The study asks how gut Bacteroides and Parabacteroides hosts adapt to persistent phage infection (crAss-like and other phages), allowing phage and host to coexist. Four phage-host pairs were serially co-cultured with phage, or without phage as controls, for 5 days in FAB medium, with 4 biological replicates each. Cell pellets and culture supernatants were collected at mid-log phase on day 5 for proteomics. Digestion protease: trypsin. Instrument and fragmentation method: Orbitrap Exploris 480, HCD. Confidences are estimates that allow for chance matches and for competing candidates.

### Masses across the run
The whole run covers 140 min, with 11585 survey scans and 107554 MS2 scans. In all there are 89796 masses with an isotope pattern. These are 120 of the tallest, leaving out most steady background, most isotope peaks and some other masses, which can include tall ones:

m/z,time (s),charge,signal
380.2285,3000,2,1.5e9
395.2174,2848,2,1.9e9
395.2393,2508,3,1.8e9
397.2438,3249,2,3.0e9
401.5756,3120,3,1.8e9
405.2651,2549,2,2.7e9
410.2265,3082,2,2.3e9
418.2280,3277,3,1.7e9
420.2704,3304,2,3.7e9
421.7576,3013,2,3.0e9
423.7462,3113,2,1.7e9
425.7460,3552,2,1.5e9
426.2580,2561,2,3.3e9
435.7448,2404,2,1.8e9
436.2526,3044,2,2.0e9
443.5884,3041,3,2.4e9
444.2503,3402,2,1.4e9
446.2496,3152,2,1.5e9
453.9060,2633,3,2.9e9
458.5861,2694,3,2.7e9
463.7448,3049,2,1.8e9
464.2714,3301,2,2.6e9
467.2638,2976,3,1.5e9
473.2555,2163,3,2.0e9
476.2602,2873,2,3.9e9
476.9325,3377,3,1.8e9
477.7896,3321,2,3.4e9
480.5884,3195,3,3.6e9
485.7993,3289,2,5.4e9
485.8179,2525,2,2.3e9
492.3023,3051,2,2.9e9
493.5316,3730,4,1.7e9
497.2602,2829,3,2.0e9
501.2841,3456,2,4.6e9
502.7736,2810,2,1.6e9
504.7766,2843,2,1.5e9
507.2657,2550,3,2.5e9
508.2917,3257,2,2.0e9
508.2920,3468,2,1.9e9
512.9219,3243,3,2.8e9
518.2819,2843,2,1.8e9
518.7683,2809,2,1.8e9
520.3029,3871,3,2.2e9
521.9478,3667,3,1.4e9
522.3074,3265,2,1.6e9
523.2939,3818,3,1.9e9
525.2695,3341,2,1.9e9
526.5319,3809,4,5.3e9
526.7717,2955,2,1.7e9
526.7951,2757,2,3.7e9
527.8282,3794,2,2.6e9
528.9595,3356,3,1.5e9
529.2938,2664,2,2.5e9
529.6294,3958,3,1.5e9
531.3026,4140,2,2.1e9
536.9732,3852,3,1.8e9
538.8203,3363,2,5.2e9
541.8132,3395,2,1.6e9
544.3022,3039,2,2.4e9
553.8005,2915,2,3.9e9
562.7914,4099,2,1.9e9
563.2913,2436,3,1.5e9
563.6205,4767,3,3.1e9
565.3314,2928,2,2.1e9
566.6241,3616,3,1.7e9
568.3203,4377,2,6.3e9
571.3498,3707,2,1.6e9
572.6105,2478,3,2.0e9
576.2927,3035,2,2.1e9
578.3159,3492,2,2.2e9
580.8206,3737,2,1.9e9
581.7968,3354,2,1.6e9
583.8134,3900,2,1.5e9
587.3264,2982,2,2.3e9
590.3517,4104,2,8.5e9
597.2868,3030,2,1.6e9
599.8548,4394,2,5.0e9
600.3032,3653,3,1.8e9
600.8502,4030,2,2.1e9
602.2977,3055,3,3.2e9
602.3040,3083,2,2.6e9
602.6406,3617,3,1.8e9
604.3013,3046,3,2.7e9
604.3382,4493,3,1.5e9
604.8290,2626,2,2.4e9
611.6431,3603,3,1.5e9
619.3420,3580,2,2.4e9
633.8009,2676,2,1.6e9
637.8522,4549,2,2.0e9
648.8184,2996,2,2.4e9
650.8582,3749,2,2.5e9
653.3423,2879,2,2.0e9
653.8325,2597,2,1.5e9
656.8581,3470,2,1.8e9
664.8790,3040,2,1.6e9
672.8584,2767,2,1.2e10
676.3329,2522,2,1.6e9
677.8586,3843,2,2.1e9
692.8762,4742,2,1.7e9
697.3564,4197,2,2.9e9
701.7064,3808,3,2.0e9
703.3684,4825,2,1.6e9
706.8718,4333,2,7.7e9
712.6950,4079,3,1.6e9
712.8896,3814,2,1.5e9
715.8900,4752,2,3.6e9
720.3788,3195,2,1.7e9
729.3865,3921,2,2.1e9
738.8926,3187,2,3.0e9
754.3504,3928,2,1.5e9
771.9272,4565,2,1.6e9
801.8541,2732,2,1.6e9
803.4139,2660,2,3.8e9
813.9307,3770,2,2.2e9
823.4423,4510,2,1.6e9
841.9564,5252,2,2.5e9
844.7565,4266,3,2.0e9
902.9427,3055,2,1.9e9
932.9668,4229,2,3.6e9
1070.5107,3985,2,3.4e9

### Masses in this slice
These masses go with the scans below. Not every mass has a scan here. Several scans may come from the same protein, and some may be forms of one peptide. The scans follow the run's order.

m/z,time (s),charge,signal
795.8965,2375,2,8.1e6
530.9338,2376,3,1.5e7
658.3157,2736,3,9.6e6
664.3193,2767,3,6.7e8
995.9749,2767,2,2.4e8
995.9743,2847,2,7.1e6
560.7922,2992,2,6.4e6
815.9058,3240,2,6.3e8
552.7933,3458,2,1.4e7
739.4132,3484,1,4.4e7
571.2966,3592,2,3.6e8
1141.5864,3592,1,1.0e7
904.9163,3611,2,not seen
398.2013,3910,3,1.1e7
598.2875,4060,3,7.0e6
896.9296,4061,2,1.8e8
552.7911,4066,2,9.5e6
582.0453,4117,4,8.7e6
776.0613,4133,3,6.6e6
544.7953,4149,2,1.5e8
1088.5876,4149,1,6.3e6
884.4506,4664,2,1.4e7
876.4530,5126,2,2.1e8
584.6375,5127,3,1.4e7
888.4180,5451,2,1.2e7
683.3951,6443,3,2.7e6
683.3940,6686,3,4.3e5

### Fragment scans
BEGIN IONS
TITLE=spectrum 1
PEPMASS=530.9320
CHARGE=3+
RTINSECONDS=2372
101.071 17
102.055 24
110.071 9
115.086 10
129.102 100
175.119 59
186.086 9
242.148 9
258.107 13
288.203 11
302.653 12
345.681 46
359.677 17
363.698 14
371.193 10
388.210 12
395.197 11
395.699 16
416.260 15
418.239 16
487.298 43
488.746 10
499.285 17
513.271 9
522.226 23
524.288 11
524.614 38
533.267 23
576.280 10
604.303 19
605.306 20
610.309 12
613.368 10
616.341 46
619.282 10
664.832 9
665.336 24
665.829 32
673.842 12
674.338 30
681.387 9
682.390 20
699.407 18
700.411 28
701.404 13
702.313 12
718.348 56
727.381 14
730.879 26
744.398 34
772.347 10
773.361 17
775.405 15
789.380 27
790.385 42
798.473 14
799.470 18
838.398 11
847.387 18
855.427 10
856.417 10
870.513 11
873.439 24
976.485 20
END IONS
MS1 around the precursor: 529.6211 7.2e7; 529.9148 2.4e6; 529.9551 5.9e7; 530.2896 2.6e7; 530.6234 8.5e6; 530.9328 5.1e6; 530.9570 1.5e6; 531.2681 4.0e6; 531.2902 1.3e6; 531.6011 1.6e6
Assignment: GPTHEPVEQEAQIR 99%
Protein: transketolase (DWZ32_19470, A0AB37M8F4, Bacteroides intestinalis)
Annotated peaks: 175.119 (y1), 718.348 (b7), 616.341 (y5), 487.298 (y4), 744.398 (y6), 102.055 (immonium E), 873.439 (y7), 522.226 (b5), 847.387 (b8), 101.071 (immonium Q), 359.677 (b7^2), 416.260 (y3), 363.698 (y6-H2O^2), 727.381 (y6-NH3), 288.203 (y2), 855.427 (y7-H2O), 856.417 (y7-NH3), 619.282 (b6), 110.071 (immonium H)

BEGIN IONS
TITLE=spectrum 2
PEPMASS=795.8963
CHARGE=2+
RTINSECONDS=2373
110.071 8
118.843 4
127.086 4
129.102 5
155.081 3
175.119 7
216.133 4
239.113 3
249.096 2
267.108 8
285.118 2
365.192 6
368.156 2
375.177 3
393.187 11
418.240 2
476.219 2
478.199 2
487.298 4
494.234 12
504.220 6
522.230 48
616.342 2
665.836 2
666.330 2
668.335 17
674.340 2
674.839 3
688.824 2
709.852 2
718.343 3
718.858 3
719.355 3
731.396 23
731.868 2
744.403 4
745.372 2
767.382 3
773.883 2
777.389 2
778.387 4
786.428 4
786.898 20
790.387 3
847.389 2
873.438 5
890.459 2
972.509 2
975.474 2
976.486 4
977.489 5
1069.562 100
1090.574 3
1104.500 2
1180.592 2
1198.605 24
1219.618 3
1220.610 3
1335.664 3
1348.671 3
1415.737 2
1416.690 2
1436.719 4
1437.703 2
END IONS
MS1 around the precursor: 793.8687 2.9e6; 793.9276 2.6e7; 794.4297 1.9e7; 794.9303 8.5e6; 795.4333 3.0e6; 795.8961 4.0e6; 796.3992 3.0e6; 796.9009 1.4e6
Same neutral mass as scan 1, in a different charge state and at about the same time. Recurring here: that scan's b5, b7, b8, y1, y4, y5, y6 and y7.
Assignment: GPTHEPVEQEAQIR 99%
Protein: transketolase (DWZ32_19470, A0AB37M8F4, Bacteroides intestinalis)
Annotated peaks: 1069.562 (y9), 522.230 (b5), 1198.605 (y10), 786.898 (precursor-H2O^2), 668.335 (y11^2), 494.234 (a5), 393.187 (b4), 267.108 (int. HE), 110.071 (immonium H), 175.119 (y1), 365.192 (a4), 504.220 (b5-H2O), 873.438 (y7), 744.403 (y6), 127.086 (a2), 487.298 (y4), 1436.719 (y12), 719.355 (y12^2+i), 718.858 (y12^2), 239.113 (int. TH), 718.343 (b7), 1335.664 (y11), 767.382 (y13^2), 375.177 (b4-H2O), 155.081 (b2), 972.509 (y8), 249.096 (int. HE-H2O), 1416.690 (b13), 616.342 (y5), 1104.500 (b10), 847.389 (b8), 1180.592 (y10-H2O), 709.852 (y12-H2O^2), 368.156 (int. THE)

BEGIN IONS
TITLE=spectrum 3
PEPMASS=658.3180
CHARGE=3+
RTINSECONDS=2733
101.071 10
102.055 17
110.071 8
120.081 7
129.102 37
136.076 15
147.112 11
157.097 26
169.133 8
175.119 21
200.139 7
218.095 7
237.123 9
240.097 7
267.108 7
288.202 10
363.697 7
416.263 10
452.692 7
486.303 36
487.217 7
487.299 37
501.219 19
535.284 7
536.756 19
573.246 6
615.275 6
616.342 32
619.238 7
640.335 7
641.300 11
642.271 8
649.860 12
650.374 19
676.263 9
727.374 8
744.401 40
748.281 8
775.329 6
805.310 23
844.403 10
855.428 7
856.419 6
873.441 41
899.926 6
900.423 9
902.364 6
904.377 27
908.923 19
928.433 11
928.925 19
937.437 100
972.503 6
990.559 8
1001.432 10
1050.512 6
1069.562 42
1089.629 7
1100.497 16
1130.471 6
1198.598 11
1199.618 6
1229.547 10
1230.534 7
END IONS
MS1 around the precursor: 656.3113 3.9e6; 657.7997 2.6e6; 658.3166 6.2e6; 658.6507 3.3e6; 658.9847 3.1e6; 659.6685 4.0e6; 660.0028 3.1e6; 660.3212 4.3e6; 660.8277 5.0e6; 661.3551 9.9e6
Assignment: VGED(-h2o)GPTHEPVEQEAQIR 40%; or VGEDGPT(-h2o)HEPVEQEAQIR 40%; or anything else 20%
The fragments leave the site open.
Protein: transketolase (DWZ32_19470, A0AB37M8F4, Bacteroides intestinalis), if the peptide is right
Annotated peaks (first sequence): 937.437 (y17^2), 1069.562 (y9), 873.441 (y7), 744.401 (y6), 129.102 (a2), 487.299 (y4), 616.342 (y5), 904.377 (b9), 157.097 (b2), 175.119 (y1), 501.219 (b10^2), 908.923 (y16^2), 928.925 (y17-NH3^2), 102.055 (immonium E), 1100.497 (b11), 1198.598 (y10), 928.433 (y17-H2O^2), 416.263 (y3), 1001.432 (b10), 844.403 (y15^2), 288.202 (y2), 101.071 (immonium Q), 1229.547 (b12), 110.071 (immonium H), 727.374 (y6-NH3), 535.284 (y9^2), 452.692 (b9^2), 363.697 (y6-H2O^2), 267.108 (int. HE), 855.428 (y7-H2O), 775.329 (b8), 856.419 (y7-NH3), 615.275 (b12^2), 972.503 (y8)

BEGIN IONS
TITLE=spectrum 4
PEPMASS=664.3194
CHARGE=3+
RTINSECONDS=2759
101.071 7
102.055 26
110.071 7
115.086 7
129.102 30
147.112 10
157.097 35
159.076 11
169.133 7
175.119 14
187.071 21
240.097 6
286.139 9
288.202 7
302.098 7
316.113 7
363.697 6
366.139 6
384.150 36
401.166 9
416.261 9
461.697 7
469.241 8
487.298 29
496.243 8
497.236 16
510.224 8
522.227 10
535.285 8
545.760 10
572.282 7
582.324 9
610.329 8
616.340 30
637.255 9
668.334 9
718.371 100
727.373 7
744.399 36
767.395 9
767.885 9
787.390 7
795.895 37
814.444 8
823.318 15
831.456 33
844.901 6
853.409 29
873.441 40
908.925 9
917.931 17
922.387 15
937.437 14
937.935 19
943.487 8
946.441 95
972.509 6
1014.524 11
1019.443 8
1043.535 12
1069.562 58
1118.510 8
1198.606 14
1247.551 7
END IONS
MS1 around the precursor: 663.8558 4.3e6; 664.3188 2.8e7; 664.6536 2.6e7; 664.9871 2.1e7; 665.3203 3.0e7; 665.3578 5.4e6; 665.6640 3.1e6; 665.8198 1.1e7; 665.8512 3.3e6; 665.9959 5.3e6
Compared with scan 2, this peptide measures about 400.16 Da heavier. Recurring here: that scan's y4, y5, y6, y7, y8, y9, y10 and y11^2. Shifted by that mass: scan 2's b5 to 922.387 (b9 here), b7 to 1118.510 (b11 here), b8 to 1247.551 (b12 here).
Assignment: VGEDGPTHEPVEQEAQIR 99%
Protein: transketolase (DWZ32_19470, A0AB37M8F4, Bacteroides intestinalis)
Annotated peaks: 946.441 (y17^2), 1069.562 (y9), 873.441 (y7), 795.895 (y14^2), 744.399 (y6), 157.097 (b2), 129.102 (a2), 616.340 (y5), 853.409 (y15^2), 487.298 (y4), 102.055 (immonium E), 937.935 (y17-NH3^2), 917.931 (y16^2), 922.387 (b9), 937.437 (y17-H2O^2), 175.119 (y1), 1198.606 (y10), 401.166 (b4), 416.261 (y3), 286.139 (b3), 908.925 (b17^2), 668.334 (y11^2), 1118.510 (b11), 510.224 (b10^2), 535.285 (y9^2), 1019.443 (b10), 302.098 (int. GED), 288.202 (y2), 787.390 (y14-NH3^2), 461.697 (b9^2), 727.373 (y6-NH3), 101.071 (immonium Q), 110.071 (immonium H), 1247.551 (b12), 972.509 (y8), 363.697 (y6-H2O^2), 844.901 (y15-NH3^2)
Probable second peptide in the scan: DAEAEYNKYVK (2+, m/z 665.32): 147.112 (y1), 187.071 (b2), 316.113 (b3), 814.444 (y6), 943.487 (y7), 1014.524 (y8)

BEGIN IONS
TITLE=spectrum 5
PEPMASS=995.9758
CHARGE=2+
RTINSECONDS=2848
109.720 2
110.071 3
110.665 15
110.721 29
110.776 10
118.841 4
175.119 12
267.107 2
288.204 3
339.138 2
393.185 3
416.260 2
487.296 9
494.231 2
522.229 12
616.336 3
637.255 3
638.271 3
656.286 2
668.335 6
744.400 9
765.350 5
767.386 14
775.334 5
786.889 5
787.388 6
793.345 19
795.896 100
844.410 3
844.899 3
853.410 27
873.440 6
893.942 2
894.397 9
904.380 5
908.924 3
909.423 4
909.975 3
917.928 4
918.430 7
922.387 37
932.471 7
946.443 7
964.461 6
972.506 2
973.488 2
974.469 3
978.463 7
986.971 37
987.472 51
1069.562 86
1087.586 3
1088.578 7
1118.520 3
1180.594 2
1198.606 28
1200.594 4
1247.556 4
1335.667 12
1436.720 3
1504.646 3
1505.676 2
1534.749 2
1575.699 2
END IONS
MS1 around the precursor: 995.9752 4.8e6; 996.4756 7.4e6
Same neutral mass as scan 4, at another charge. Recurring here: that scan's y8, y9, y10, y11^2, y14^2, y15^2, y16^2 and y17^2.
Assignment: VGEDGPTHEPVEQEAQIR 99%
Protein: transketolase (DWZ32_19470, A0AB37M8F4, Bacteroides intestinalis)
Annotated peaks: 795.896 (y14^2), 1069.562 (y9), 987.472 (precursor-NH3^2), 986.971 (precursor-H2O^2), 922.387 (b9), 1198.606 (y10), 853.410 (y15^2), 793.345 (b8), 767.386 (y13^2), 175.119 (y1), 1335.667 (y11), 894.397 (a9), 487.296 (y4), 744.400 (y6), 946.443 (y17^2), 918.430 (y16^2+i), 873.440 (y7), 787.388 (y14-NH3^2), 668.335 (y11^2), 765.350 (a8), 775.334 (b8-H2O), 786.889 (y14-H2O^2), 904.380 (b9-H2O), 917.928 (y16^2), 1247.556 (b12), 909.423 (y16-NH3^2), 616.336 (y5), 1436.720 (y12), 1504.646 (b14), 1118.520 (b11), 844.410 (y15-H2O^2), 288.204 (y2), 110.071 (immonium H), 638.271 (b7-H2O), 908.924 (b17^2), 844.899 (y15-NH3^2), 393.185 (int. GPTH), 1180.594 (y10-H2O), 656.286 (b7), 267.107 (int. HE), 972.506 (y8), 416.260 (y3), 1575.699 (b15)

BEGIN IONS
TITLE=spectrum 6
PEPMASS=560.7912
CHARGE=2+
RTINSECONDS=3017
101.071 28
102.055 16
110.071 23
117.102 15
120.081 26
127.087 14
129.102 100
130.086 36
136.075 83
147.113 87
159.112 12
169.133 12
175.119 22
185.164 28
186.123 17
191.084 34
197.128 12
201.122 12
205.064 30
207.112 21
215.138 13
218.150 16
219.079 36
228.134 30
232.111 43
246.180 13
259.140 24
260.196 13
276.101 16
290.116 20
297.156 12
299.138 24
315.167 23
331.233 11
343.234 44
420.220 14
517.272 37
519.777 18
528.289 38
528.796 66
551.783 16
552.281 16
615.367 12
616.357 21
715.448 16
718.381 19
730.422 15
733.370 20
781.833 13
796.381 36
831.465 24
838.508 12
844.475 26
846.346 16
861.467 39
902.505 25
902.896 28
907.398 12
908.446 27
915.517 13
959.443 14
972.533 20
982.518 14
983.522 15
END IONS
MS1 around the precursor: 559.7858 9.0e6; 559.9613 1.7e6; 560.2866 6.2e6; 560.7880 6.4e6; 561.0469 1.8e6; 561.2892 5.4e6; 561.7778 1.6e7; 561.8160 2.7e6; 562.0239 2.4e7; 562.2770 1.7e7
Assignment: M(ox)AALM(ox)EVPVK 99%
Protein: transketolase (DWZ32_19470, A0AB37M8F4, Bacteroides intestinalis)
Annotated peaks: 129.102 (y1-H2O), 147.113 (y1), 343.234 (y3), 130.086 (y1-NH3), 219.079 (b2), 191.084 (a2), 902.505 (y8), 831.465 (y7), 290.116 (b3), 718.381 (y6), 102.055 (immonium E), 552.281 (precursor-NH3^2), 551.783 (precursor-H2O^2), 246.180 (y2), 838.508 (y8-CH4SO)

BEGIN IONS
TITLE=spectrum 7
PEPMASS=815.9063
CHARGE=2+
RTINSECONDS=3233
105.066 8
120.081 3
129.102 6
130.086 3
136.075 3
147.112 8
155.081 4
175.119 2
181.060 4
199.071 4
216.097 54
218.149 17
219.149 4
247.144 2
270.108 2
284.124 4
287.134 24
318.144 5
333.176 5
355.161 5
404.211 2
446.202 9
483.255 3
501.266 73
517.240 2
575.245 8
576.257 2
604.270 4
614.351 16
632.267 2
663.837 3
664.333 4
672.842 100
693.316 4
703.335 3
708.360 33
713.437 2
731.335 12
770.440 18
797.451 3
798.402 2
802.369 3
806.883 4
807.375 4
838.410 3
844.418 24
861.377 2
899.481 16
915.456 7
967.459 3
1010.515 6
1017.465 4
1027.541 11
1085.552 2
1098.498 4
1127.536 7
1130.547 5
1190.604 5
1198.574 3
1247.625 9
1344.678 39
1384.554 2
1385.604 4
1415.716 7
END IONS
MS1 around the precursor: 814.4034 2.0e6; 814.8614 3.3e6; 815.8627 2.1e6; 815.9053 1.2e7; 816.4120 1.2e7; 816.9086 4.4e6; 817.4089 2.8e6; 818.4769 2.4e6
Assignment: SQAPGYQEGVIPADAK 99%
Protein: transketolase (DWZ32_19470, A0AB37M8F4, Bacteroides intestinalis)
Annotated peaks: 672.842 (y13^2), 501.266 (y5), 216.097 (b2), 1344.678 (y13), 708.360 (y14^2), 287.134 (b3), 770.440 (y8), 218.149 (y2), 899.481 (y9), 614.351 (y6), 1027.541 (y10), 446.202 (int. PGYQ), 1247.625 (y12), 147.112 (y1), 575.245 (int. PGYQE), 1415.716 (y14), 1010.515 (y10-NH3), 129.102 (y1-H2O), 318.144 (int. PGY), 1190.604 (y11), 1130.547 (b11), 355.161 (int. PADA), 333.176 (y3), 284.124 (int. PAD), 1017.465 (b10), 664.333 (y13-NH3^2), 604.270 (b6), 155.081 (int. PG), 199.071 (b2-NH3), 483.255 (y5-H2O), 136.075 (immonium Y), 130.086 (y1-NH3), 663.837 (y13-H2O^2), 270.108 (b3-NH3), 632.267 (int. PGYQEG), 404.211 (y4), 861.377 (b8)

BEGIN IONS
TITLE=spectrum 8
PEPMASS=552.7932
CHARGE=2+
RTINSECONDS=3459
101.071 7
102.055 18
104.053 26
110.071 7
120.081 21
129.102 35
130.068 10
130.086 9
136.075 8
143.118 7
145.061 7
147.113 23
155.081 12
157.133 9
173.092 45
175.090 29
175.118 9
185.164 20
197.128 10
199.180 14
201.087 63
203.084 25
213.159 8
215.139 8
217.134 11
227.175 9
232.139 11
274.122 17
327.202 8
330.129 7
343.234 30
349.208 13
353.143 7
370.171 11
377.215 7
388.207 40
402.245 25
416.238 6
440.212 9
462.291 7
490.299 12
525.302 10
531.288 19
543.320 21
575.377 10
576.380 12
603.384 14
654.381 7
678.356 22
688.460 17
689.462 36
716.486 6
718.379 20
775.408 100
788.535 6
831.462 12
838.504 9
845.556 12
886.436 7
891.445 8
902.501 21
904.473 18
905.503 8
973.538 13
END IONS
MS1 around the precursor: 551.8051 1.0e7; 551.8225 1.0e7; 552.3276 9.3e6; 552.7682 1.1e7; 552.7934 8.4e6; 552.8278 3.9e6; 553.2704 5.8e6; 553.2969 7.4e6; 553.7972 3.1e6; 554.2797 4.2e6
Against scan 6, this peptide measures about 16.00 Da lighter. Recurring here: that scan's y1, y3, y6, y7 and y8. Moved by the same mass: that scan's b2 to 203.084, b3 to 274.122.
Assignment: MAALM(ox)EVPVK 99%
Protein: transketolase (DWZ32_19470, A0AB37M8F4, Bacteroides intestinalis)
Annotated peaks: 129.102 (y1-H2O), 343.234 (y3), 175.090 (a2), 104.053 (immonium M), 203.084 (b2), 147.113 (y1), 902.501 (y8), 718.379 (y6), 102.055 (immonium E), 274.122 (b3), 973.538 (y9), 831.462 (y7), 838.504 (y8-CH4SO), 130.086 (y1-NH3), 654.381 (y6-CH4SO), 416.238 (y7^2)
Probable second peptide in the scan: AEEPFEGIGR (2+, m/z 552.77): 175.118 (y1), 201.087 (b2), 232.139 (y2), 330.129 (b3), 402.245 (y4), 531.288 (y5), 678.356 (y6), 775.408 (y7)

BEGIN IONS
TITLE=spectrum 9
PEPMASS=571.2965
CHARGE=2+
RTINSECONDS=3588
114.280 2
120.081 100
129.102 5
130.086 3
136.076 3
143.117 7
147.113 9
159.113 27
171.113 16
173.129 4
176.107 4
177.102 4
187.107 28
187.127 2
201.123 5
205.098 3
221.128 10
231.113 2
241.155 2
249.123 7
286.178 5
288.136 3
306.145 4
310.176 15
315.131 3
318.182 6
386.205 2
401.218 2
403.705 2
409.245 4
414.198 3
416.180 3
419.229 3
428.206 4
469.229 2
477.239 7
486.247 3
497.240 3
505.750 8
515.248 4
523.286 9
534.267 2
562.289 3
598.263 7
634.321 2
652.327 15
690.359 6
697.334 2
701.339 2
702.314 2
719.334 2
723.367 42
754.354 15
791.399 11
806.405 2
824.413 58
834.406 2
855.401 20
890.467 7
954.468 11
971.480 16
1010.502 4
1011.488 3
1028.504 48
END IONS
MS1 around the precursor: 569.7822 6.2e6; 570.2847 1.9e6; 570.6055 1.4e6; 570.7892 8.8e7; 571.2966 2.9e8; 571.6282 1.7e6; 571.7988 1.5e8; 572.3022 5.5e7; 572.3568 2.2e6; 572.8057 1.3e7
Assignment: LGFTAENVYK 99%
Protein: transketolase (DWZ32_19470, A0AB37M8F4, Bacteroides intestinalis)
Annotated peaks: 120.081 (immonium F), 824.413 (y7), 1028.504 (y9), 723.367 (y6), 971.480 (y8), 171.113 (b2), 310.176 (y2), 652.327 (y5), 221.128 (int. FT-CO), 147.113 (y1), 523.286 (y4), 505.750 (y9-H2O^2), 143.117 (a2), 249.123 (int. FT), 477.239 (y8-H2O^2), 318.182 (b3), 129.102 (y1-H2O), 409.245 (y3), 177.102 (int. GF-CO), 306.145 (int. GFT), 1010.502 (y9-H2O), 486.247 (y8^2), 130.086 (y1-NH3), 315.131 (int. AEN), 414.198 (int. AENV), 419.229 (b4), 136.076 (immonium Y), 416.180 (int. TAEN), 288.136 (int. GFT-H2O), 562.289 (precursor-H2O^2), 205.098 (int. GF), 806.405 (y7-H2O), 231.113 (int. FT-H2O), 403.705 (y7-H2O^2), 634.321 (y5-H2O), 401.218 (b4-H2O)
Probable second peptide in the scan: SVVTGVEM(ox)FR (2+, m/z 570.79): 187.107 (b2), 286.178 (b3), 598.263 (y4), 697.334 (y5), 754.354 (y6), 855.401 (y7), 954.468 (y8)

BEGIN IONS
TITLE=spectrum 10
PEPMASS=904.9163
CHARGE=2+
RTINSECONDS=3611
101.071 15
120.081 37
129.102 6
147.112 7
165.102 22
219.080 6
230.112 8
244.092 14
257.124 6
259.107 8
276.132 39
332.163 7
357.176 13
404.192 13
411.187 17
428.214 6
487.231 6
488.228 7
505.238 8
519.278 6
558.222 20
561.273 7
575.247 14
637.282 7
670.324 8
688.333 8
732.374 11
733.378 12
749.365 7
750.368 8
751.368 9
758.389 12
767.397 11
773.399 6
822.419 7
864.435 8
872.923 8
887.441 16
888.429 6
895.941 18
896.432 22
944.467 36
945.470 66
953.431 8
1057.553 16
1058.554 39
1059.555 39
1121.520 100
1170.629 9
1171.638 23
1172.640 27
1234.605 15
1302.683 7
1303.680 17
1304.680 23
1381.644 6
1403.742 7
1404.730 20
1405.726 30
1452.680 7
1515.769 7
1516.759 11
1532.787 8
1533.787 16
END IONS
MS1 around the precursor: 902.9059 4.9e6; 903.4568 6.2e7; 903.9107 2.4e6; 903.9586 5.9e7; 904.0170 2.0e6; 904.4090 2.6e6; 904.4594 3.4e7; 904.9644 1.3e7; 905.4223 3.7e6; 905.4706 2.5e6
Assignment: QDIAM(ox)LPAGNDYSQAAK 85%; or anything else 15%
Protein: transketolase (DWZ32_19470, A0AB37M8F4, Bacteroides intestinalis)
Annotated peaks: 1121.520 (y11), 558.222 (b5-NH3), 411.187 (b4-NH3), 101.071 (a1), 1234.605 (y12), 244.092 (b2), 575.247 (b5), 357.176 (b3), 688.333 (b6), 953.431 (y9), 670.324 (b6-H2O), 872.923 (precursor-CH4SO^2), 147.112 (y1), 332.163 (int. IAM(ox)), 1452.680 (y14), 428.214 (b4), 1381.644 (y13), 129.102 (y1-H2O)

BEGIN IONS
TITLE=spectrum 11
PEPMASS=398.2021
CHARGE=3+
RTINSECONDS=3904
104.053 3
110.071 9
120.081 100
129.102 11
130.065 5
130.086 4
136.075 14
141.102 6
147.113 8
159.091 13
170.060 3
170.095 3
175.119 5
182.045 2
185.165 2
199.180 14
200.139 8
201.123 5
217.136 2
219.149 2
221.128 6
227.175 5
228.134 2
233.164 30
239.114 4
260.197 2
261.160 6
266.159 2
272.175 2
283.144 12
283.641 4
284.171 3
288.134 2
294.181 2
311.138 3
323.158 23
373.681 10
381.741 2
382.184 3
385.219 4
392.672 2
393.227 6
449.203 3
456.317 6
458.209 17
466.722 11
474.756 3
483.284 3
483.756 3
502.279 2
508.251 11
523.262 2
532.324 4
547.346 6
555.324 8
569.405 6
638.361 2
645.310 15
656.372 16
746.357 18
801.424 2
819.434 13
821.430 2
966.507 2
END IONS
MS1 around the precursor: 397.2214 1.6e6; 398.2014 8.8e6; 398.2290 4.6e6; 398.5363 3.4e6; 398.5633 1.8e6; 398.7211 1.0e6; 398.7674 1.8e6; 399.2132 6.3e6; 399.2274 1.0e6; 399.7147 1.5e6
Assignment: FIWTHDAFR 99%
Protein: transketolase (DWZ32_19470, A0AB37M8F4, Bacteroides intestinalis)
Annotated peaks: 120.081 (immonium F), 233.164 (a2), 323.158 (y5^2), 746.357 (y6), 458.209 (y7-NH3^2), 645.310 (y5), 159.091 (immonium W), 466.722 (y7^2), 508.251 (y4), 373.681 (y6^2), 110.071 (immonium H), 393.227 (y3), 261.160 (b2), 175.119 (y1), 239.114 (int. TH), 523.262 (y8^2), 288.134 (int. WT)
Probable second peptide in the scan: ILFYTGLTHK (3+, m/z 398.23): 147.113 (y1), 227.175 (b2), 284.171 (y2), 385.219 (y3), 555.324 (y5), 656.372 (y6), 819.434 (y7), 966.507 (y8)

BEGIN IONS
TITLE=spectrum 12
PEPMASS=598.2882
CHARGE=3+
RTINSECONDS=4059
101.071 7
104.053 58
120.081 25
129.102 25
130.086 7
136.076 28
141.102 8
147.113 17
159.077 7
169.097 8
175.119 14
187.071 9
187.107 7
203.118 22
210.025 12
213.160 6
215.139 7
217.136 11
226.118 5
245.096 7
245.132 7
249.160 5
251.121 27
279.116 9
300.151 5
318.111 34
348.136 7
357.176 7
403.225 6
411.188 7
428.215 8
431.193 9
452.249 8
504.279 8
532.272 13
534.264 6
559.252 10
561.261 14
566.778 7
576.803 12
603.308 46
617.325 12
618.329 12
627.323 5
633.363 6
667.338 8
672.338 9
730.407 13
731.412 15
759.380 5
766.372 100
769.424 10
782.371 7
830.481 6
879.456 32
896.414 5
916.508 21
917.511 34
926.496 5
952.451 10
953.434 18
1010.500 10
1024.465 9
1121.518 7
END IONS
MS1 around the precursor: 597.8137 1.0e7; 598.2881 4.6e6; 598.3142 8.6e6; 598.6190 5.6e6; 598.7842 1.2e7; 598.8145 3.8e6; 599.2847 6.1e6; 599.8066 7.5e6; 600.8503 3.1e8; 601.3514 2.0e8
Against scan 10, this peptide measures about 15.98 Da lighter. The peaks in common include scan 10's b3, b4, y1, y9 and y11.
Assignment: QDIAMLPAGNDYSQAAK 99%
Protein: transketolase (DWZ32_19470, A0AB37M8F4, Bacteroides intestinalis)
Annotated peaks: 766.372 (y15-H2O^2), 104.053 (immonium M), 136.076 (immonium Y), 129.102 (y1-H2O), 953.434 (y9), 147.113 (y1), 561.261 (y11^2), 217.136 (int. ML-CO), 559.252 (b5), 672.338 (b6), 1024.465 (y10), 667.338 (y6), 428.215 (b4), 169.097 (int. PA), 141.102 (int. PA-CO), 504.279 (y5), 782.371 (y7), 101.071 (a1), 130.086 (y1-NH3), 1121.518 (y11), 411.188 (b4-NH3), 245.132 (int. ML), 357.176 (b3), 226.118 (int. PAG), 896.414 (y8)
Probable second peptide in the scan: ADMLYAEIDR (2+, m/z 598.78): 175.119 (y1), 187.071 (b2), 318.111 (b3), 431.193 (b4), 532.272 (y4), 603.308 (y5), 879.456 (y7), 1010.500 (y8)

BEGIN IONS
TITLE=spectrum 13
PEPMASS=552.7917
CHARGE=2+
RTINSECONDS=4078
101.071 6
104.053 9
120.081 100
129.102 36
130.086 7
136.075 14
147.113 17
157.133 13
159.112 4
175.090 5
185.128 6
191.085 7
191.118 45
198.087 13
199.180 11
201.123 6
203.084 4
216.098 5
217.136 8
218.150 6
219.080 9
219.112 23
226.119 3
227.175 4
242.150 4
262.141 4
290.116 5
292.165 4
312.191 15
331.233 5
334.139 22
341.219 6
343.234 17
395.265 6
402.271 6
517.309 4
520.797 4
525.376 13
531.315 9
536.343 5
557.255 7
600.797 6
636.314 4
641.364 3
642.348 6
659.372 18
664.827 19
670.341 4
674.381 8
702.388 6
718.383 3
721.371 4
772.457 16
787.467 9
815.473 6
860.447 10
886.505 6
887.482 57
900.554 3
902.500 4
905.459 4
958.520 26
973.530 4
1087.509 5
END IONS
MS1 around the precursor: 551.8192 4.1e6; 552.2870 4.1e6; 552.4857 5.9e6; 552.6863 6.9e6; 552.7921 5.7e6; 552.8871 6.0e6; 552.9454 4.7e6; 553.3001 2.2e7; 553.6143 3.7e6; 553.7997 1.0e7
Compared with scan 6, the neutral mass is about 16.00 Da lighter. Recurring here: scan 6's b2, b3, y1 and y3. Moved by the same mass: scan 6's y6 to 702.388, y7 to 815.473, y8 to 886.505.
Assignment: M(ox)AALMEVPVK 90%
Protein: transketolase (DWZ32_19470, A0AB37M8F4, Bacteroides intestinalis)
Annotated peaks: 129.102 (y1-H2O), 343.234 (y3), 147.113 (y1), 104.053 (immonium M), 219.080 (b2), 191.085 (a2), 130.086 (y1-NH3), 886.505 (y8), 815.473 (y7), 702.388 (y6), 290.116 (b3), 520.797 (precursor-CH4SO^2), 226.119 (b3-CH4SO)
Probable second peptide in the scan: FADLQEALAK (2+, m/z 553.30): 218.150 (y2), 219.112 (b2), 331.233 (y3), 334.139 (b3), 402.271 (y4), 531.315 (y5), 659.372 (y6), 772.457 (y7), 887.482 (y8), 958.520 (y9)

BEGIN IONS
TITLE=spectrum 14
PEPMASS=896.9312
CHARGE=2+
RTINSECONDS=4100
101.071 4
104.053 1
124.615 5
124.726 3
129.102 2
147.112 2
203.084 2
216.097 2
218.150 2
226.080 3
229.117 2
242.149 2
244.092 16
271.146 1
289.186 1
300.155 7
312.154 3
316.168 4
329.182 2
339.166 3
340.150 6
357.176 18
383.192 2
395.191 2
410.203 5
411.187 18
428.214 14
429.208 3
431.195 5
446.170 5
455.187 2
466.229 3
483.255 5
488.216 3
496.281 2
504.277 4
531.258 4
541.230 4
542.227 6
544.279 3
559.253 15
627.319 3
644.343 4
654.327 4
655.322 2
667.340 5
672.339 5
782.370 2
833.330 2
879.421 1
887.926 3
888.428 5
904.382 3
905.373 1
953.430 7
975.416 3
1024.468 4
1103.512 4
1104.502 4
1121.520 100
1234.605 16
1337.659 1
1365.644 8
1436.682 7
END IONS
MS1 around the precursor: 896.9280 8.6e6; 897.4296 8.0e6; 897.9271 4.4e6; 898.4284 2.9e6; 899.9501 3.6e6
The same neutral mass as scan 12, in a different charge state. The peaks in common include that scan's b6, y1, y5, y6, y7, y9, y10 and y11.
Assignment: QDIAMLPAGNDYSQAAK 99%
Protein: transketolase (DWZ32_19470, A0AB37M8F4, Bacteroides intestinalis)
Annotated peaks: 1121.520 (y11), 411.187 (b4-NH3), 357.176 (b3), 1234.605 (y12), 244.092 (b2), 559.253 (b5), 428.214 (b4), 1365.644 (y13), 1436.682 (y14), 953.430 (y9), 300.155 (int. DIA), 340.150 (b3-NH3), 542.227 (b5-NH3), 888.428 (precursor-H2O^2+i), 672.339 (b6), 667.340 (y6), 431.195 (int. DIAM), 410.203 (b4-H2O), 101.071 (a1), 316.168 (int. IAM), 1024.468 (y10), 1104.502 (y11-NH3), 531.258 (a5), 504.277 (y5), 644.343 (a6), 654.327 (b6-H2O), 1103.512 (y11-H2O), 887.926 (precursor-H2O^2), 339.166 (b3-H2O), 226.080 (b2-H2O), 329.182 (a3), 455.187 (int. PAGND), 203.084 (int. AM), 782.370 (y7), 147.112 (y1), 129.102 (y1-H2O), 216.097 (a2), 229.117 (int. DI), 218.150 (y2), 289.186 (y3), 104.053 (immonium M)

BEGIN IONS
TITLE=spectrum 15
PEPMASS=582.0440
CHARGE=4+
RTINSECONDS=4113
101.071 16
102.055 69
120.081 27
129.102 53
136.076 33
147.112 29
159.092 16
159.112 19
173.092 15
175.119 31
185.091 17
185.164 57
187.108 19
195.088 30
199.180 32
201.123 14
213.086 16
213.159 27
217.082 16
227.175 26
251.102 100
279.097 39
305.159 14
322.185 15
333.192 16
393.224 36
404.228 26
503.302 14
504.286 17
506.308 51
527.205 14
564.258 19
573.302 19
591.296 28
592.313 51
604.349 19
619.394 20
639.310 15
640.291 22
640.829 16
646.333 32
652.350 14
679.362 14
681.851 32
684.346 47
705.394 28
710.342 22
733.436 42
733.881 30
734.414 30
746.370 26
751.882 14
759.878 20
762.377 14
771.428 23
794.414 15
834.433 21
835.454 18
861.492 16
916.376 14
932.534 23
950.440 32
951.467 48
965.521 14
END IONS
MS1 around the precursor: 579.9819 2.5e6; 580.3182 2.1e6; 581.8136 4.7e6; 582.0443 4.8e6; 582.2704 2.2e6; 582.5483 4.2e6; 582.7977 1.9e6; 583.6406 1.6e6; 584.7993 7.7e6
Assignment: GHNSMLVLRPADAEETTVAWK 99%
Protein: transketolase (DWZ32_19470, A0AB37M8F4, Bacteroides intestinalis)
Annotated peaks: 102.055 (immonium E), 129.102 (y1-H2O), 681.851 (b13^2), 646.333 (b12^2), 195.088 (b2), 147.112 (y1), 705.394 (y6), 404.228 (y3), 746.370 (b14^2), 640.291 (b6), 834.433 (y7), 604.349 (y5), 333.192 (y2), 159.092 (immonium W), 503.302 (y4), 965.521 (y17^2), 527.205 (b5)
Probable second peptide in the scan: ETAQNILAFR (2+, m/z 581.81): 175.119 (y1), 393.224 (y3), 506.308 (y4), 619.394 (y5), 733.436 (y6), 861.492 (y7), 932.534 (y8)

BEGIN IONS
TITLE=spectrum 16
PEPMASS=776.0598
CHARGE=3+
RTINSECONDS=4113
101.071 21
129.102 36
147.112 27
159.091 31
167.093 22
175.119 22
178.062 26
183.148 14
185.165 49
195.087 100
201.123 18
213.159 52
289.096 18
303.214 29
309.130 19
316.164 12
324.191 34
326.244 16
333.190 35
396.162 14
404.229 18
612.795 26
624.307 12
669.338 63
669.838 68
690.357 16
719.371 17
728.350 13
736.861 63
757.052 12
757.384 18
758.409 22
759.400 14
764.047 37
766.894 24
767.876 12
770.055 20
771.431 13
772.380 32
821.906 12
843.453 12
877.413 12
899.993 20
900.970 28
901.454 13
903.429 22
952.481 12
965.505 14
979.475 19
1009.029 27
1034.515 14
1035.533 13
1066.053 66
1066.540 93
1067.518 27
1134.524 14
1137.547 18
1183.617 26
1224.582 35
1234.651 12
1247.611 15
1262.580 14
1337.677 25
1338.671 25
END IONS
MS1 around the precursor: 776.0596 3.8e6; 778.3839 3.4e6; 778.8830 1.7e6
Assignment: GHNSMLVLRPADAEETTVAWK as its M+1 isotope 90%
Protein: transketolase (DWZ32_19470, A0AB37M8F4, Bacteroides intestinalis)
Annotated peaks: 195.087 (b2), 1066.053 (y19^2), 129.102 (y1-H2O), 333.190 (y2), 159.091 (immonium W), 1009.029 (y18^2), 147.112 (y1), 167.093 (a2), 903.429 (b17-NH3^2), 770.055 (precursor-NH3^3), 899.993 (y16^2), 309.130 (b3), 404.229 (y3), 326.244 (int. LVL), 1034.515 (y9), 396.162 (b4), 965.505 (y17^2), 952.481 (b18-H2O^2), 316.164 (y2-NH3), 843.453 (y15^2)

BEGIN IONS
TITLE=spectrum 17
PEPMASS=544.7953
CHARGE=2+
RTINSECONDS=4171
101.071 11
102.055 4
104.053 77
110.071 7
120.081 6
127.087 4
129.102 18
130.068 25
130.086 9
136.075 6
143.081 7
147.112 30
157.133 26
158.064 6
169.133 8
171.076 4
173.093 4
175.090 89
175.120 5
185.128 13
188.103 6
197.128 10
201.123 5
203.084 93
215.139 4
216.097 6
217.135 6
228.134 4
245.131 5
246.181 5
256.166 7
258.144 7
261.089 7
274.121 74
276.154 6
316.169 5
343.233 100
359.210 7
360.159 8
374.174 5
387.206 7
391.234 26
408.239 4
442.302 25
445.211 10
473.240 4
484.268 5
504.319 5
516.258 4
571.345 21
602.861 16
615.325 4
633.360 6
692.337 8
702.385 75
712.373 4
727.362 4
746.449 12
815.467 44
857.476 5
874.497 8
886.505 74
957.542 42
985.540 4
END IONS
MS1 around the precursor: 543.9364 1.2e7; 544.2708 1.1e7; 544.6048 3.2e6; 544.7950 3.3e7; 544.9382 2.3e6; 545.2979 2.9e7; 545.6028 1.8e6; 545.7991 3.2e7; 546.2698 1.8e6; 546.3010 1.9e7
Compared with scan 13, this peptide measures about 15.99 Da lighter. The peaks in common include scan 13's y1, y3, y6, y7 and y8. Shifted by that mass: scan 13's b2 to 203.084, b3 to 274.121.
Assignment: MAALMEVPVK 99%
Protein: transketolase (DWZ32_19470, A0AB37M8F4, Bacteroides intestinalis)
Annotated peaks: 343.233 (y3), 203.084 (b2), 175.090 (a2), 104.053 (immonium M), 702.385 (y6), 886.505 (y8), 274.121 (b3), 815.467 (y7), 957.542 (y9), 147.112 (y1), 157.133 (int. AL-CO), 442.302 (y4), 571.345 (y5), 129.102 (y1-H2O), 185.128 (int. AL), 445.211 (int. ALME), 197.128 (int. VP), 130.086 (y1-NH3), 169.133 (int. VP-CO), 360.159 (int. MEV), 261.089 (int. ME), 359.210 (a4), 387.206 (b4), 256.166 (int. AAL), 143.081 (int. AA), 217.135 (int. LM-CO), 245.131 (int. LM), 374.174 (int. LME), 316.169 (int. ALM), 246.181 (y2), 408.239 (y7^2), 102.055 (immonium E), 473.240 (int. LMEV)

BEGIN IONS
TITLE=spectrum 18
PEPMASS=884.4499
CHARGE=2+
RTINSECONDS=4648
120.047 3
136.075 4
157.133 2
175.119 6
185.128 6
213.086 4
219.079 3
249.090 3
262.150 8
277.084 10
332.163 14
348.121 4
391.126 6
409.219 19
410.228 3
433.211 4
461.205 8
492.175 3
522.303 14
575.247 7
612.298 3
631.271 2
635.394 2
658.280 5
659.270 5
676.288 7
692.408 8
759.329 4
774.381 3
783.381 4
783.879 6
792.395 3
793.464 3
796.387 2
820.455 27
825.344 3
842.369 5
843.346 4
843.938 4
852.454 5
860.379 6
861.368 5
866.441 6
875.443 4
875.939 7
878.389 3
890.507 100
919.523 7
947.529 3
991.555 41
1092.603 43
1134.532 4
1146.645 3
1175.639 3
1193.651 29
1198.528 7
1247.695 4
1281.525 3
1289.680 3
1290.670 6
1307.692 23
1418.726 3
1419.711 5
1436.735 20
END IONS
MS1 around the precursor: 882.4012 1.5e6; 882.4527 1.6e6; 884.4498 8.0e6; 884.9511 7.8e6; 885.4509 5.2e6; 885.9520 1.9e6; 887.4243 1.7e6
Assignment: LAM(ox)ENTTTPTGLIFSR 99%
Protein: transketolase (DWZ32_19470, A0AB37M8F4, Bacteroides intestinalis)
Annotated peaks: 890.507 (y8), 1092.603 (y10), 991.555 (y9), 1193.651 (y11), 1307.692 (y12), 1436.735 (y13), 409.219 (y3), 522.303 (y4), 332.163 (b3), 277.084 (int. M(ox)E), 461.205 (b4), 262.150 (y2), 692.408 (y6), 875.939 (precursor-NH3^2), 575.247 (b5), 185.128 (b2), 391.126 (int. M(ox)EN), 860.379 (b8-H2O), 175.119 (y1), 1290.670 (y12-NH3), 783.879 (y14-NH3^2), 852.454 (precursor-CH4SO^2), 659.270 (b6-NH3), 1419.711 (y13-NH3), 861.368 (b8-NH3), 658.280 (b6-H2O), 875.443 (precursor-H2O^2), 348.121 (int. AM(ox)E), 759.329 (b7-H2O), 783.381 (y14-H2O^2), 433.211 (a4), 219.079 (int. AM(ox)), 612.298 (b6-CH4SO), 1418.726 (y13-H2O), 878.389 (b8), 492.175 (int. M(ox)ENT), 792.395 (y14^2), 1175.639 (y11-H2O), 1289.680 (y12-H2O), 249.090 (int. M(ox)E-CO), 157.133 (a2)

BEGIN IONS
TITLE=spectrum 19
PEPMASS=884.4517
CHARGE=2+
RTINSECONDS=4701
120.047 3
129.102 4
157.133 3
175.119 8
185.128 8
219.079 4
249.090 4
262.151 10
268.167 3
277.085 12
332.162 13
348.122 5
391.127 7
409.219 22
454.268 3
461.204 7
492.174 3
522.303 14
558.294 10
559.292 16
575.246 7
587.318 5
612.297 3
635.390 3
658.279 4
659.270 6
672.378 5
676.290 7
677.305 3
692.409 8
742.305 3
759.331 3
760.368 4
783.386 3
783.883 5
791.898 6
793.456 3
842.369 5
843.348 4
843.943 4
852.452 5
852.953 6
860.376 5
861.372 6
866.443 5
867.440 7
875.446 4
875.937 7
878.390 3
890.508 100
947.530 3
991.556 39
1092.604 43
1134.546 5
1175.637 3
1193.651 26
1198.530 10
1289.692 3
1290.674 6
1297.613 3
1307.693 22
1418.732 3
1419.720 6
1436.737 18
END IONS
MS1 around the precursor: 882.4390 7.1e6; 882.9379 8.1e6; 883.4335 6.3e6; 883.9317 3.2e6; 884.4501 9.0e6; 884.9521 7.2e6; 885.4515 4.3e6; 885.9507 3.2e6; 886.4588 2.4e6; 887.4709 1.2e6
Same precursor as scan 18. The peaks in common include that scan's y4, y6, y8, y9, y10, y11, y12 and y13.
Assignment: LAM(ox)ENTTTPTGLIFSR 99%
Protein: transketolase (DWZ32_19470, A0AB37M8F4, Bacteroides intestinalis)
Annotated peaks: 890.508 (y8), 1092.604 (y10), 991.556 (y9), 1193.651 (y11), 1307.693 (y12), 409.219 (y3), 1436.737 (y13), 522.303 (y4), 332.162 (b3), 277.085 (int. M(ox)E), 262.151 (y2), 692.409 (y6), 185.128 (b2), 175.119 (y1), 875.937 (precursor-NH3^2), 461.204 (b4), 575.246 (b5), 676.290 (b6), 391.127 (int. M(ox)EN), 1419.720 (y13-NH3), 852.953 (precursor-CH4SO^2+i), 861.372 (b8-NH3), 1290.674 (y12-NH3), 659.270 (b6-NH3), 860.376 (b8-H2O), 348.122 (int. AM(ox)E), 783.883 (y14-NH3^2), 852.452 (precursor-CH4SO^2), 219.079 (int. AM(ox)), 249.090 (int. M(ox)E-CO), 658.279 (b6-H2O), 875.446 (precursor-H2O^2), 793.456 (y7), 759.331 (b7-H2O), 783.386 (y14-H2O^2), 612.297 (b6-CH4SO), 1175.637 (y11-H2O), 1418.732 (y13-H2O), 878.390 (b8), 157.133 (a2), 1289.692 (y12-H2O), 492.174 (int. M(ox)ENT), 268.167 (b3-CH4SO), 635.390 (y5)

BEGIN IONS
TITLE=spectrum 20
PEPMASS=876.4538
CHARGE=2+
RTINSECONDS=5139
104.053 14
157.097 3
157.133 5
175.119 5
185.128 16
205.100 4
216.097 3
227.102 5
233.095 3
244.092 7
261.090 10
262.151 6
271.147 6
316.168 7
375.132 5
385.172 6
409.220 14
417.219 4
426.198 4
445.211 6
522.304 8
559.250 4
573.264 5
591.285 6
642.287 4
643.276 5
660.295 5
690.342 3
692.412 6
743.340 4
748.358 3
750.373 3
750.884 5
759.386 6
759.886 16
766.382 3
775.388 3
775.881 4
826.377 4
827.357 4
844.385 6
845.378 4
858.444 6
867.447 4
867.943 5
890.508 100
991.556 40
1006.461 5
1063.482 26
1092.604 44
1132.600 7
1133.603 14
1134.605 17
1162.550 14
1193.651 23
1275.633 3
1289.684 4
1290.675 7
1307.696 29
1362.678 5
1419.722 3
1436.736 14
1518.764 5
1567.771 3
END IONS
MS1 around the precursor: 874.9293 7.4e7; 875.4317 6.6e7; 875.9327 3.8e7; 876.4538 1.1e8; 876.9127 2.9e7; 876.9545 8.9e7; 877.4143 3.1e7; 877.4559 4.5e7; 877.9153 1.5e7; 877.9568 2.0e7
Compared with scan 18, the neutral mass is about 15.99 Da lighter. Recurring here: scan 18's y4, y6, y8, y9, y10, y11, y12 and y13. Shifted by that mass: that scan's b3 to 316.168, b4 to 445.211, b5 to 559.250.
Assignment: LAMENTTTPTGLIFSR 99%
Protein: transketolase (DWZ32_19470, A0AB37M8F4, Bacteroides intestinalis)
Annotated peaks: 890.508 (y8), 1092.604 (y10), 991.556 (y9), 1307.696 (y12), 1193.651 (y11), 185.128 (b2), 104.053 (immonium M), 409.220 (y3), 1436.736 (y13), 261.090 (int. ME), 522.304 (y4), 1290.675 (y12-NH3), 316.168 (b3), 244.092 (int. EN), 445.211 (b4), 692.412 (y6), 262.151 (y2), 844.385 (b8-H2O), 375.132 (int. MEN), 157.133 (a2), 643.276 (b6-NH3), 660.295 (b6), 867.943 (precursor-NH3^2), 175.119 (y1), 559.250 (b5), 775.881 (y14-NH3^2), 642.287 (b6-H2O), 1289.684 (y12-H2O), 867.447 (precursor-H2O^2), 743.340 (b7-H2O), 417.219 (a4), 845.378 (b8-NH3), 216.097 (int. NT), 233.095 (int. ME-CO), 1419.722 (y13-NH3), 1567.771 (y14), 775.388 (y14-H2O^2)

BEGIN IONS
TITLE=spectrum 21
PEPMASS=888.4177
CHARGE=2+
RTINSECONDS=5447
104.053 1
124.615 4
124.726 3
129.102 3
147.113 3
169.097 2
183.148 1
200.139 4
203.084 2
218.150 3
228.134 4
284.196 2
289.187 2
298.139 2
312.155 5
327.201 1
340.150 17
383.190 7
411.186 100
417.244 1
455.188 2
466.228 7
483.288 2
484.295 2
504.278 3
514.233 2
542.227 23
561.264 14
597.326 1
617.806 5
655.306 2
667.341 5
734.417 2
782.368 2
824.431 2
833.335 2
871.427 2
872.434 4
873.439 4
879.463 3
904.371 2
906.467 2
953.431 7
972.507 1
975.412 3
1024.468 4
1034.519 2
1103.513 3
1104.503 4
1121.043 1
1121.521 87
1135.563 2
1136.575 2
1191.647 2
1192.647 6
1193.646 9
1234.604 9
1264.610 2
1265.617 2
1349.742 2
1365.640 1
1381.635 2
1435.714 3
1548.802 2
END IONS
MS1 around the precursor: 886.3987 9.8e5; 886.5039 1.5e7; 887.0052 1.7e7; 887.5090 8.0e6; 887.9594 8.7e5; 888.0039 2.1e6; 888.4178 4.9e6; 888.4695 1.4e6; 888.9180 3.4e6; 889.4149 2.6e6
Against scan 12, the neutral mass is about 17.02 Da lighter. Recurring here: scan 12's y1, y5, y6, y7, y9, y10, y11 and y11^2. Moved by the same mass: scan 12's b3 to 340.150, b4 to 411.186, b5 to 542.227, b6 to 655.306.
Assignment: (pyro)-QDIAMLPAGNDYSQAAK 99%
Protein: transketolase (DWZ32_19470, A0AB37M8F4, Bacteroides intestinalis)
Annotated peaks: 411.186 (b4), 1121.521 (y11), 542.227 (b5), 340.150 (b3), 561.264 (y11^2), 1234.604 (y12), 953.431 (y9), 383.190 (a4), 617.806 (y12^2), 312.155 (a3), 667.341 (y6), 1024.468 (y10), 200.139 (y2-H2O), 1104.503 (y11-NH3), 147.113 (y1), 504.278 (y5), 129.102 (y1-H2O), 218.150 (y2), 1103.513 (y11-H2O), 514.233 (a5), 655.306 (b6), 782.368 (y7), 455.188 (int. PAGND), 169.097 (int. PA), 203.084 (int. AM), 289.187 (y3), 104.053 (immonium M), 1365.640 (y13), 417.244 (y4)

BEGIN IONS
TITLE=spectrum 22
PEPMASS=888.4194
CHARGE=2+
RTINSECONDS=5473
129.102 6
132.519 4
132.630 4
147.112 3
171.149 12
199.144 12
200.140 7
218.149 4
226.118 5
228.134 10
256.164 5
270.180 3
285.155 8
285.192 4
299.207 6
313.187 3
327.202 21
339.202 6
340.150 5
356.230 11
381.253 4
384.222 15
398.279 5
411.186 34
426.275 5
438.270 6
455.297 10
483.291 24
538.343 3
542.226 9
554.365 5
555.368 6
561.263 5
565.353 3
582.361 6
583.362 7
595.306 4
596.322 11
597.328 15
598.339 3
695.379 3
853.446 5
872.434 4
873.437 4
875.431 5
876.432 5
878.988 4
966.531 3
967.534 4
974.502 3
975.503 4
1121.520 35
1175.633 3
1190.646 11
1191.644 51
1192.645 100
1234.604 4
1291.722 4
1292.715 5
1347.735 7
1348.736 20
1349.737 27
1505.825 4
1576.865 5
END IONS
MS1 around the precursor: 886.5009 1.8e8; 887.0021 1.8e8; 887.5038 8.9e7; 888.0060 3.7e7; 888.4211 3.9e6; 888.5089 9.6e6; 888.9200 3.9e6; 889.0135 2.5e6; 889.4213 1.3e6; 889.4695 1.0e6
Same precursor as scan 21 and at about the same time. The peaks in common include scan 21's b3, b4, b5, y1, y2, y11, y11^2 and y12.
Assignment: (pyro)-QDIAMLPAGNDYSQAAK 90%
Protein: transketolase (DWZ32_19470, A0AB37M8F4, Bacteroides intestinalis)
Annotated peaks: 1121.520 (y11), 411.186 (b4), 542.226 (b5), 200.140 (y2-H2O), 129.102 (y1-H2O), 340.150 (b3), 561.263 (y11^2), 1234.604 (y12), 218.149 (y2), 147.112 (y1)

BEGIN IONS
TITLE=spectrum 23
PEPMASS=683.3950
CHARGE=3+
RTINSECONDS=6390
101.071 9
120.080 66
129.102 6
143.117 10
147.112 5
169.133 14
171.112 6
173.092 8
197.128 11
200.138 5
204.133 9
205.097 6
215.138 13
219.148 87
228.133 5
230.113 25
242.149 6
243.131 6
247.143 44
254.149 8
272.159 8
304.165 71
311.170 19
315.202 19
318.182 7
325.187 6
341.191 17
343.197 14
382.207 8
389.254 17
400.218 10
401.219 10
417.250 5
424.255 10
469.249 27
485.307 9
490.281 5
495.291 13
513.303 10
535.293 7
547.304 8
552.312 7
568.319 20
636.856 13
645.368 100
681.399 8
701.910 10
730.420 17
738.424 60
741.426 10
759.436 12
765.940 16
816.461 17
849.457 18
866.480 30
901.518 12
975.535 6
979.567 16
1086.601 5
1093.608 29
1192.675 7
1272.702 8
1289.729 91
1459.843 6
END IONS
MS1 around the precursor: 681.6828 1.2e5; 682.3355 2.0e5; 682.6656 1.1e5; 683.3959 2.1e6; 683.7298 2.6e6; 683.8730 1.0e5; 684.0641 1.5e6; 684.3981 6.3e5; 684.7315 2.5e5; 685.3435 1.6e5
Assignment: VFGLTAGLPVNLQGLVGAHGK 99%
Protein: transketolase (DWZ32_19470, A0AB37M8F4, Bacteroides intestinalis)
Annotated peaks: 645.368 (y13^2), 1289.729 (y13), 219.148 (a2), 304.165 (b3), 120.080 (immonium F), 738.424 (y8), 247.143 (b2), 866.480 (y9), 1093.608 (y11), 469.249 (y5), 230.113 (int. TAG), 568.319 (y6), 311.170 (int. PVN), 849.457 (y9-NH3), 389.254 (a4), 730.420 (y15^2), 341.191 (y3), 816.461 (y17^2), 979.567 (y10), 765.940 (y16^2), 343.197 (int. GLTA), 169.133 (int. PV-CO), 636.856 (y13-NH3^2), 215.138 (int. LT), 901.518 (y19^2), 759.436 (b8), 197.128 (int. PV), 143.117 (int. GL-CO), 741.426 (b8-H2O), 701.910 (y14^2), 424.255 (int. LPVN), 204.133 (y2), 101.071 (immonium Q), 272.159 (int. GLT), 254.149 (int. GLT-H2O), 1272.702 (y13-NH3), 547.304 (y11^2), 681.399 (y7), 173.092 (int. TA), 318.182 (int. FGL), 552.312 (int. PVNLQ), 1192.675 (y12), 129.102 (y1-H2O), 171.112 (int. GL), 1459.843 (y15), 205.097 (int. FG), 242.149 (int. LQ), 417.250 (b4), 490.281 (y10^2), 147.112 (y1), 200.138 (int. NL-CO), 228.133 (int. NL)

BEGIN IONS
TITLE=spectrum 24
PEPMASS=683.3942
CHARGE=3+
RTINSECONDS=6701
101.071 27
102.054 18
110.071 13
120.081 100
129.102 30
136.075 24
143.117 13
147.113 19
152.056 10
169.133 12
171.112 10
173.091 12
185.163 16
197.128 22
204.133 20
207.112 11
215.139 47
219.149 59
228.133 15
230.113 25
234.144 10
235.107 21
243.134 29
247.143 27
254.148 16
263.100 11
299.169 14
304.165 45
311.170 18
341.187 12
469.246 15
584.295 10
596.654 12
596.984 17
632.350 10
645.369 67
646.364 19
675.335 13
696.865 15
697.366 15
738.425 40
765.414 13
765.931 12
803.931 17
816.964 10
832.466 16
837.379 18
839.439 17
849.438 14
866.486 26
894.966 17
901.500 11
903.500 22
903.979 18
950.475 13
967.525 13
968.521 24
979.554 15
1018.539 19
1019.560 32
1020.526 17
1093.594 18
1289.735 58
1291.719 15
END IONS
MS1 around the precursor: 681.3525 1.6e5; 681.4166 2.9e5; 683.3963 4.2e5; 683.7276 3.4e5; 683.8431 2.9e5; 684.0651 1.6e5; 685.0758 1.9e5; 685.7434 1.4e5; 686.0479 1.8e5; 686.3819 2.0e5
Same precursor as scan 23, but 5 min later. Shared peaks include that scan's y8, y9, y10, y11, y13, y13^2, y16^2 and y19^2.
Assignment: VFGLTAGLPVNLQGLVGAHGK 99%
Protein: transketolase (DWZ32_19470, A0AB37M8F4, Bacteroides intestinalis)
Annotated peaks: 120.081 (immonium F), 645.369 (y13^2), 219.149 (a2), 1289.735 (y13), 215.139 (int. LT), 304.165 (b3), 738.425 (y8), 129.102 (y1-H2O), 247.143 (b2), 101.071 (immonium Q), 866.486 (y9), 230.113 (int. TAG), 197.128 (int. PV), 204.133 (y2), 147.113 (y1), 646.364 (b7), 1093.594 (y11), 311.170 (int. PVN), 469.246 (y5), 228.133 (int. NL), 979.554 (y10), 299.169 (int. LQG), 143.117 (int. GL-CO), 110.071 (immonium H), 169.133 (int. PV-CO), 765.931 (y16^2), 173.091 (int. TA), 341.187 (y3), 901.500 (y19^2), 171.112 (int. GL)

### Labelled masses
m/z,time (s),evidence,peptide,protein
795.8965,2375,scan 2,GPTHEPVEQEAQIR,transketolase (A0AB37M8F4)
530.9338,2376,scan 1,GPTHEPVEQEAQIR,transketolase (A0AB37M8F4)
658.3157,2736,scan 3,VGED(-h2o)GPTHEPVEQEAQIR (only a guess),"transketolase (A0AB37M8F4), if the peptide is right"
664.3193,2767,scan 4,VGEDGPTHEPVEQEAQIR,transketolase (A0AB37M8F4)
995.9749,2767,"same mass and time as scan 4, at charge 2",VGEDGPTHEPVEQEAQIR,transketolase (A0AB37M8F4)
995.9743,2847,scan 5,VGEDGPTHEPVEQEAQIR,transketolase (A0AB37M8F4)
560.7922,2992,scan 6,M(ox)AALM(ox)EVPVK,transketolase (A0AB37M8F4)
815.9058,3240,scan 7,SQAPGYQEGVIPADAK,transketolase (A0AB37M8F4)
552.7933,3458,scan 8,MAALM(ox)EVPVK,transketolase (A0AB37M8F4)
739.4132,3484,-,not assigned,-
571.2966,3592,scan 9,LGFTAENVYK,transketolase (A0AB37M8F4)
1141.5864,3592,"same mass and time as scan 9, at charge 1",LGFTAENVYK,transketolase (A0AB37M8F4)
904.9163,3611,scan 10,QDIAM(ox)LPAGNDYSQAAK,transketolase (A0AB37M8F4)
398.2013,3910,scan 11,FIWTHDAFR,transketolase (A0AB37M8F4)
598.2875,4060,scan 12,QDIAMLPAGNDYSQAAK,transketolase (A0AB37M8F4)
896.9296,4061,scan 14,QDIAMLPAGNDYSQAAK,transketolase (A0AB37M8F4)
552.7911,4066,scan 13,M(ox)AALMEVPVK,transketolase (A0AB37M8F4)
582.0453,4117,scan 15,GHNSMLVLRPADAEETTVAWK,transketolase (A0AB37M8F4)
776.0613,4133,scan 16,GHNSMLVLRPADAEETTVAWK as its M+1 isotope,transketolase (A0AB37M8F4)
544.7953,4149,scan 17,MAALMEVPVK,transketolase (A0AB37M8F4)
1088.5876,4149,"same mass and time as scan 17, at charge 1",MAALMEVPVK,transketolase (A0AB37M8F4)
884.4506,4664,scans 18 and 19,LAM(ox)ENTTTPTGLIFSR,transketolase (A0AB37M8F4)
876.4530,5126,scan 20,LAMENTTTPTGLIFSR,transketolase (A0AB37M8F4)
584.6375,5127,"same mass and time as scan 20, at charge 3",LAMENTTTPTGLIFSR,transketolase (A0AB37M8F4)
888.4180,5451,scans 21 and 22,(pyro)-QDIAMLPAGNDYSQAAK,transketolase (A0AB37M8F4)
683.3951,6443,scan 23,VFGLTAGLPVNLQGLVGAHGK,transketolase (A0AB37M8F4)
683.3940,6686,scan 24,VFGLTAGLPVNLQGLVGAHGK,transketolase (A0AB37M8F4)

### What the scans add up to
- Scans 1, 2, 4, 5, 6, 7, 8, 9, 10, 11, 12, 13, 14, 15, 16, 17, 18, 19, 20, 21, 22, 23 and 24: 10 peptides of transketolase (DWZ32_19470, A0AB37M8F4, Bacteroides intestinalis). These scans cover residues 446-482, 492-545, 598-634 and 654-663 of its 669 residues. Scan 3 may belong here too.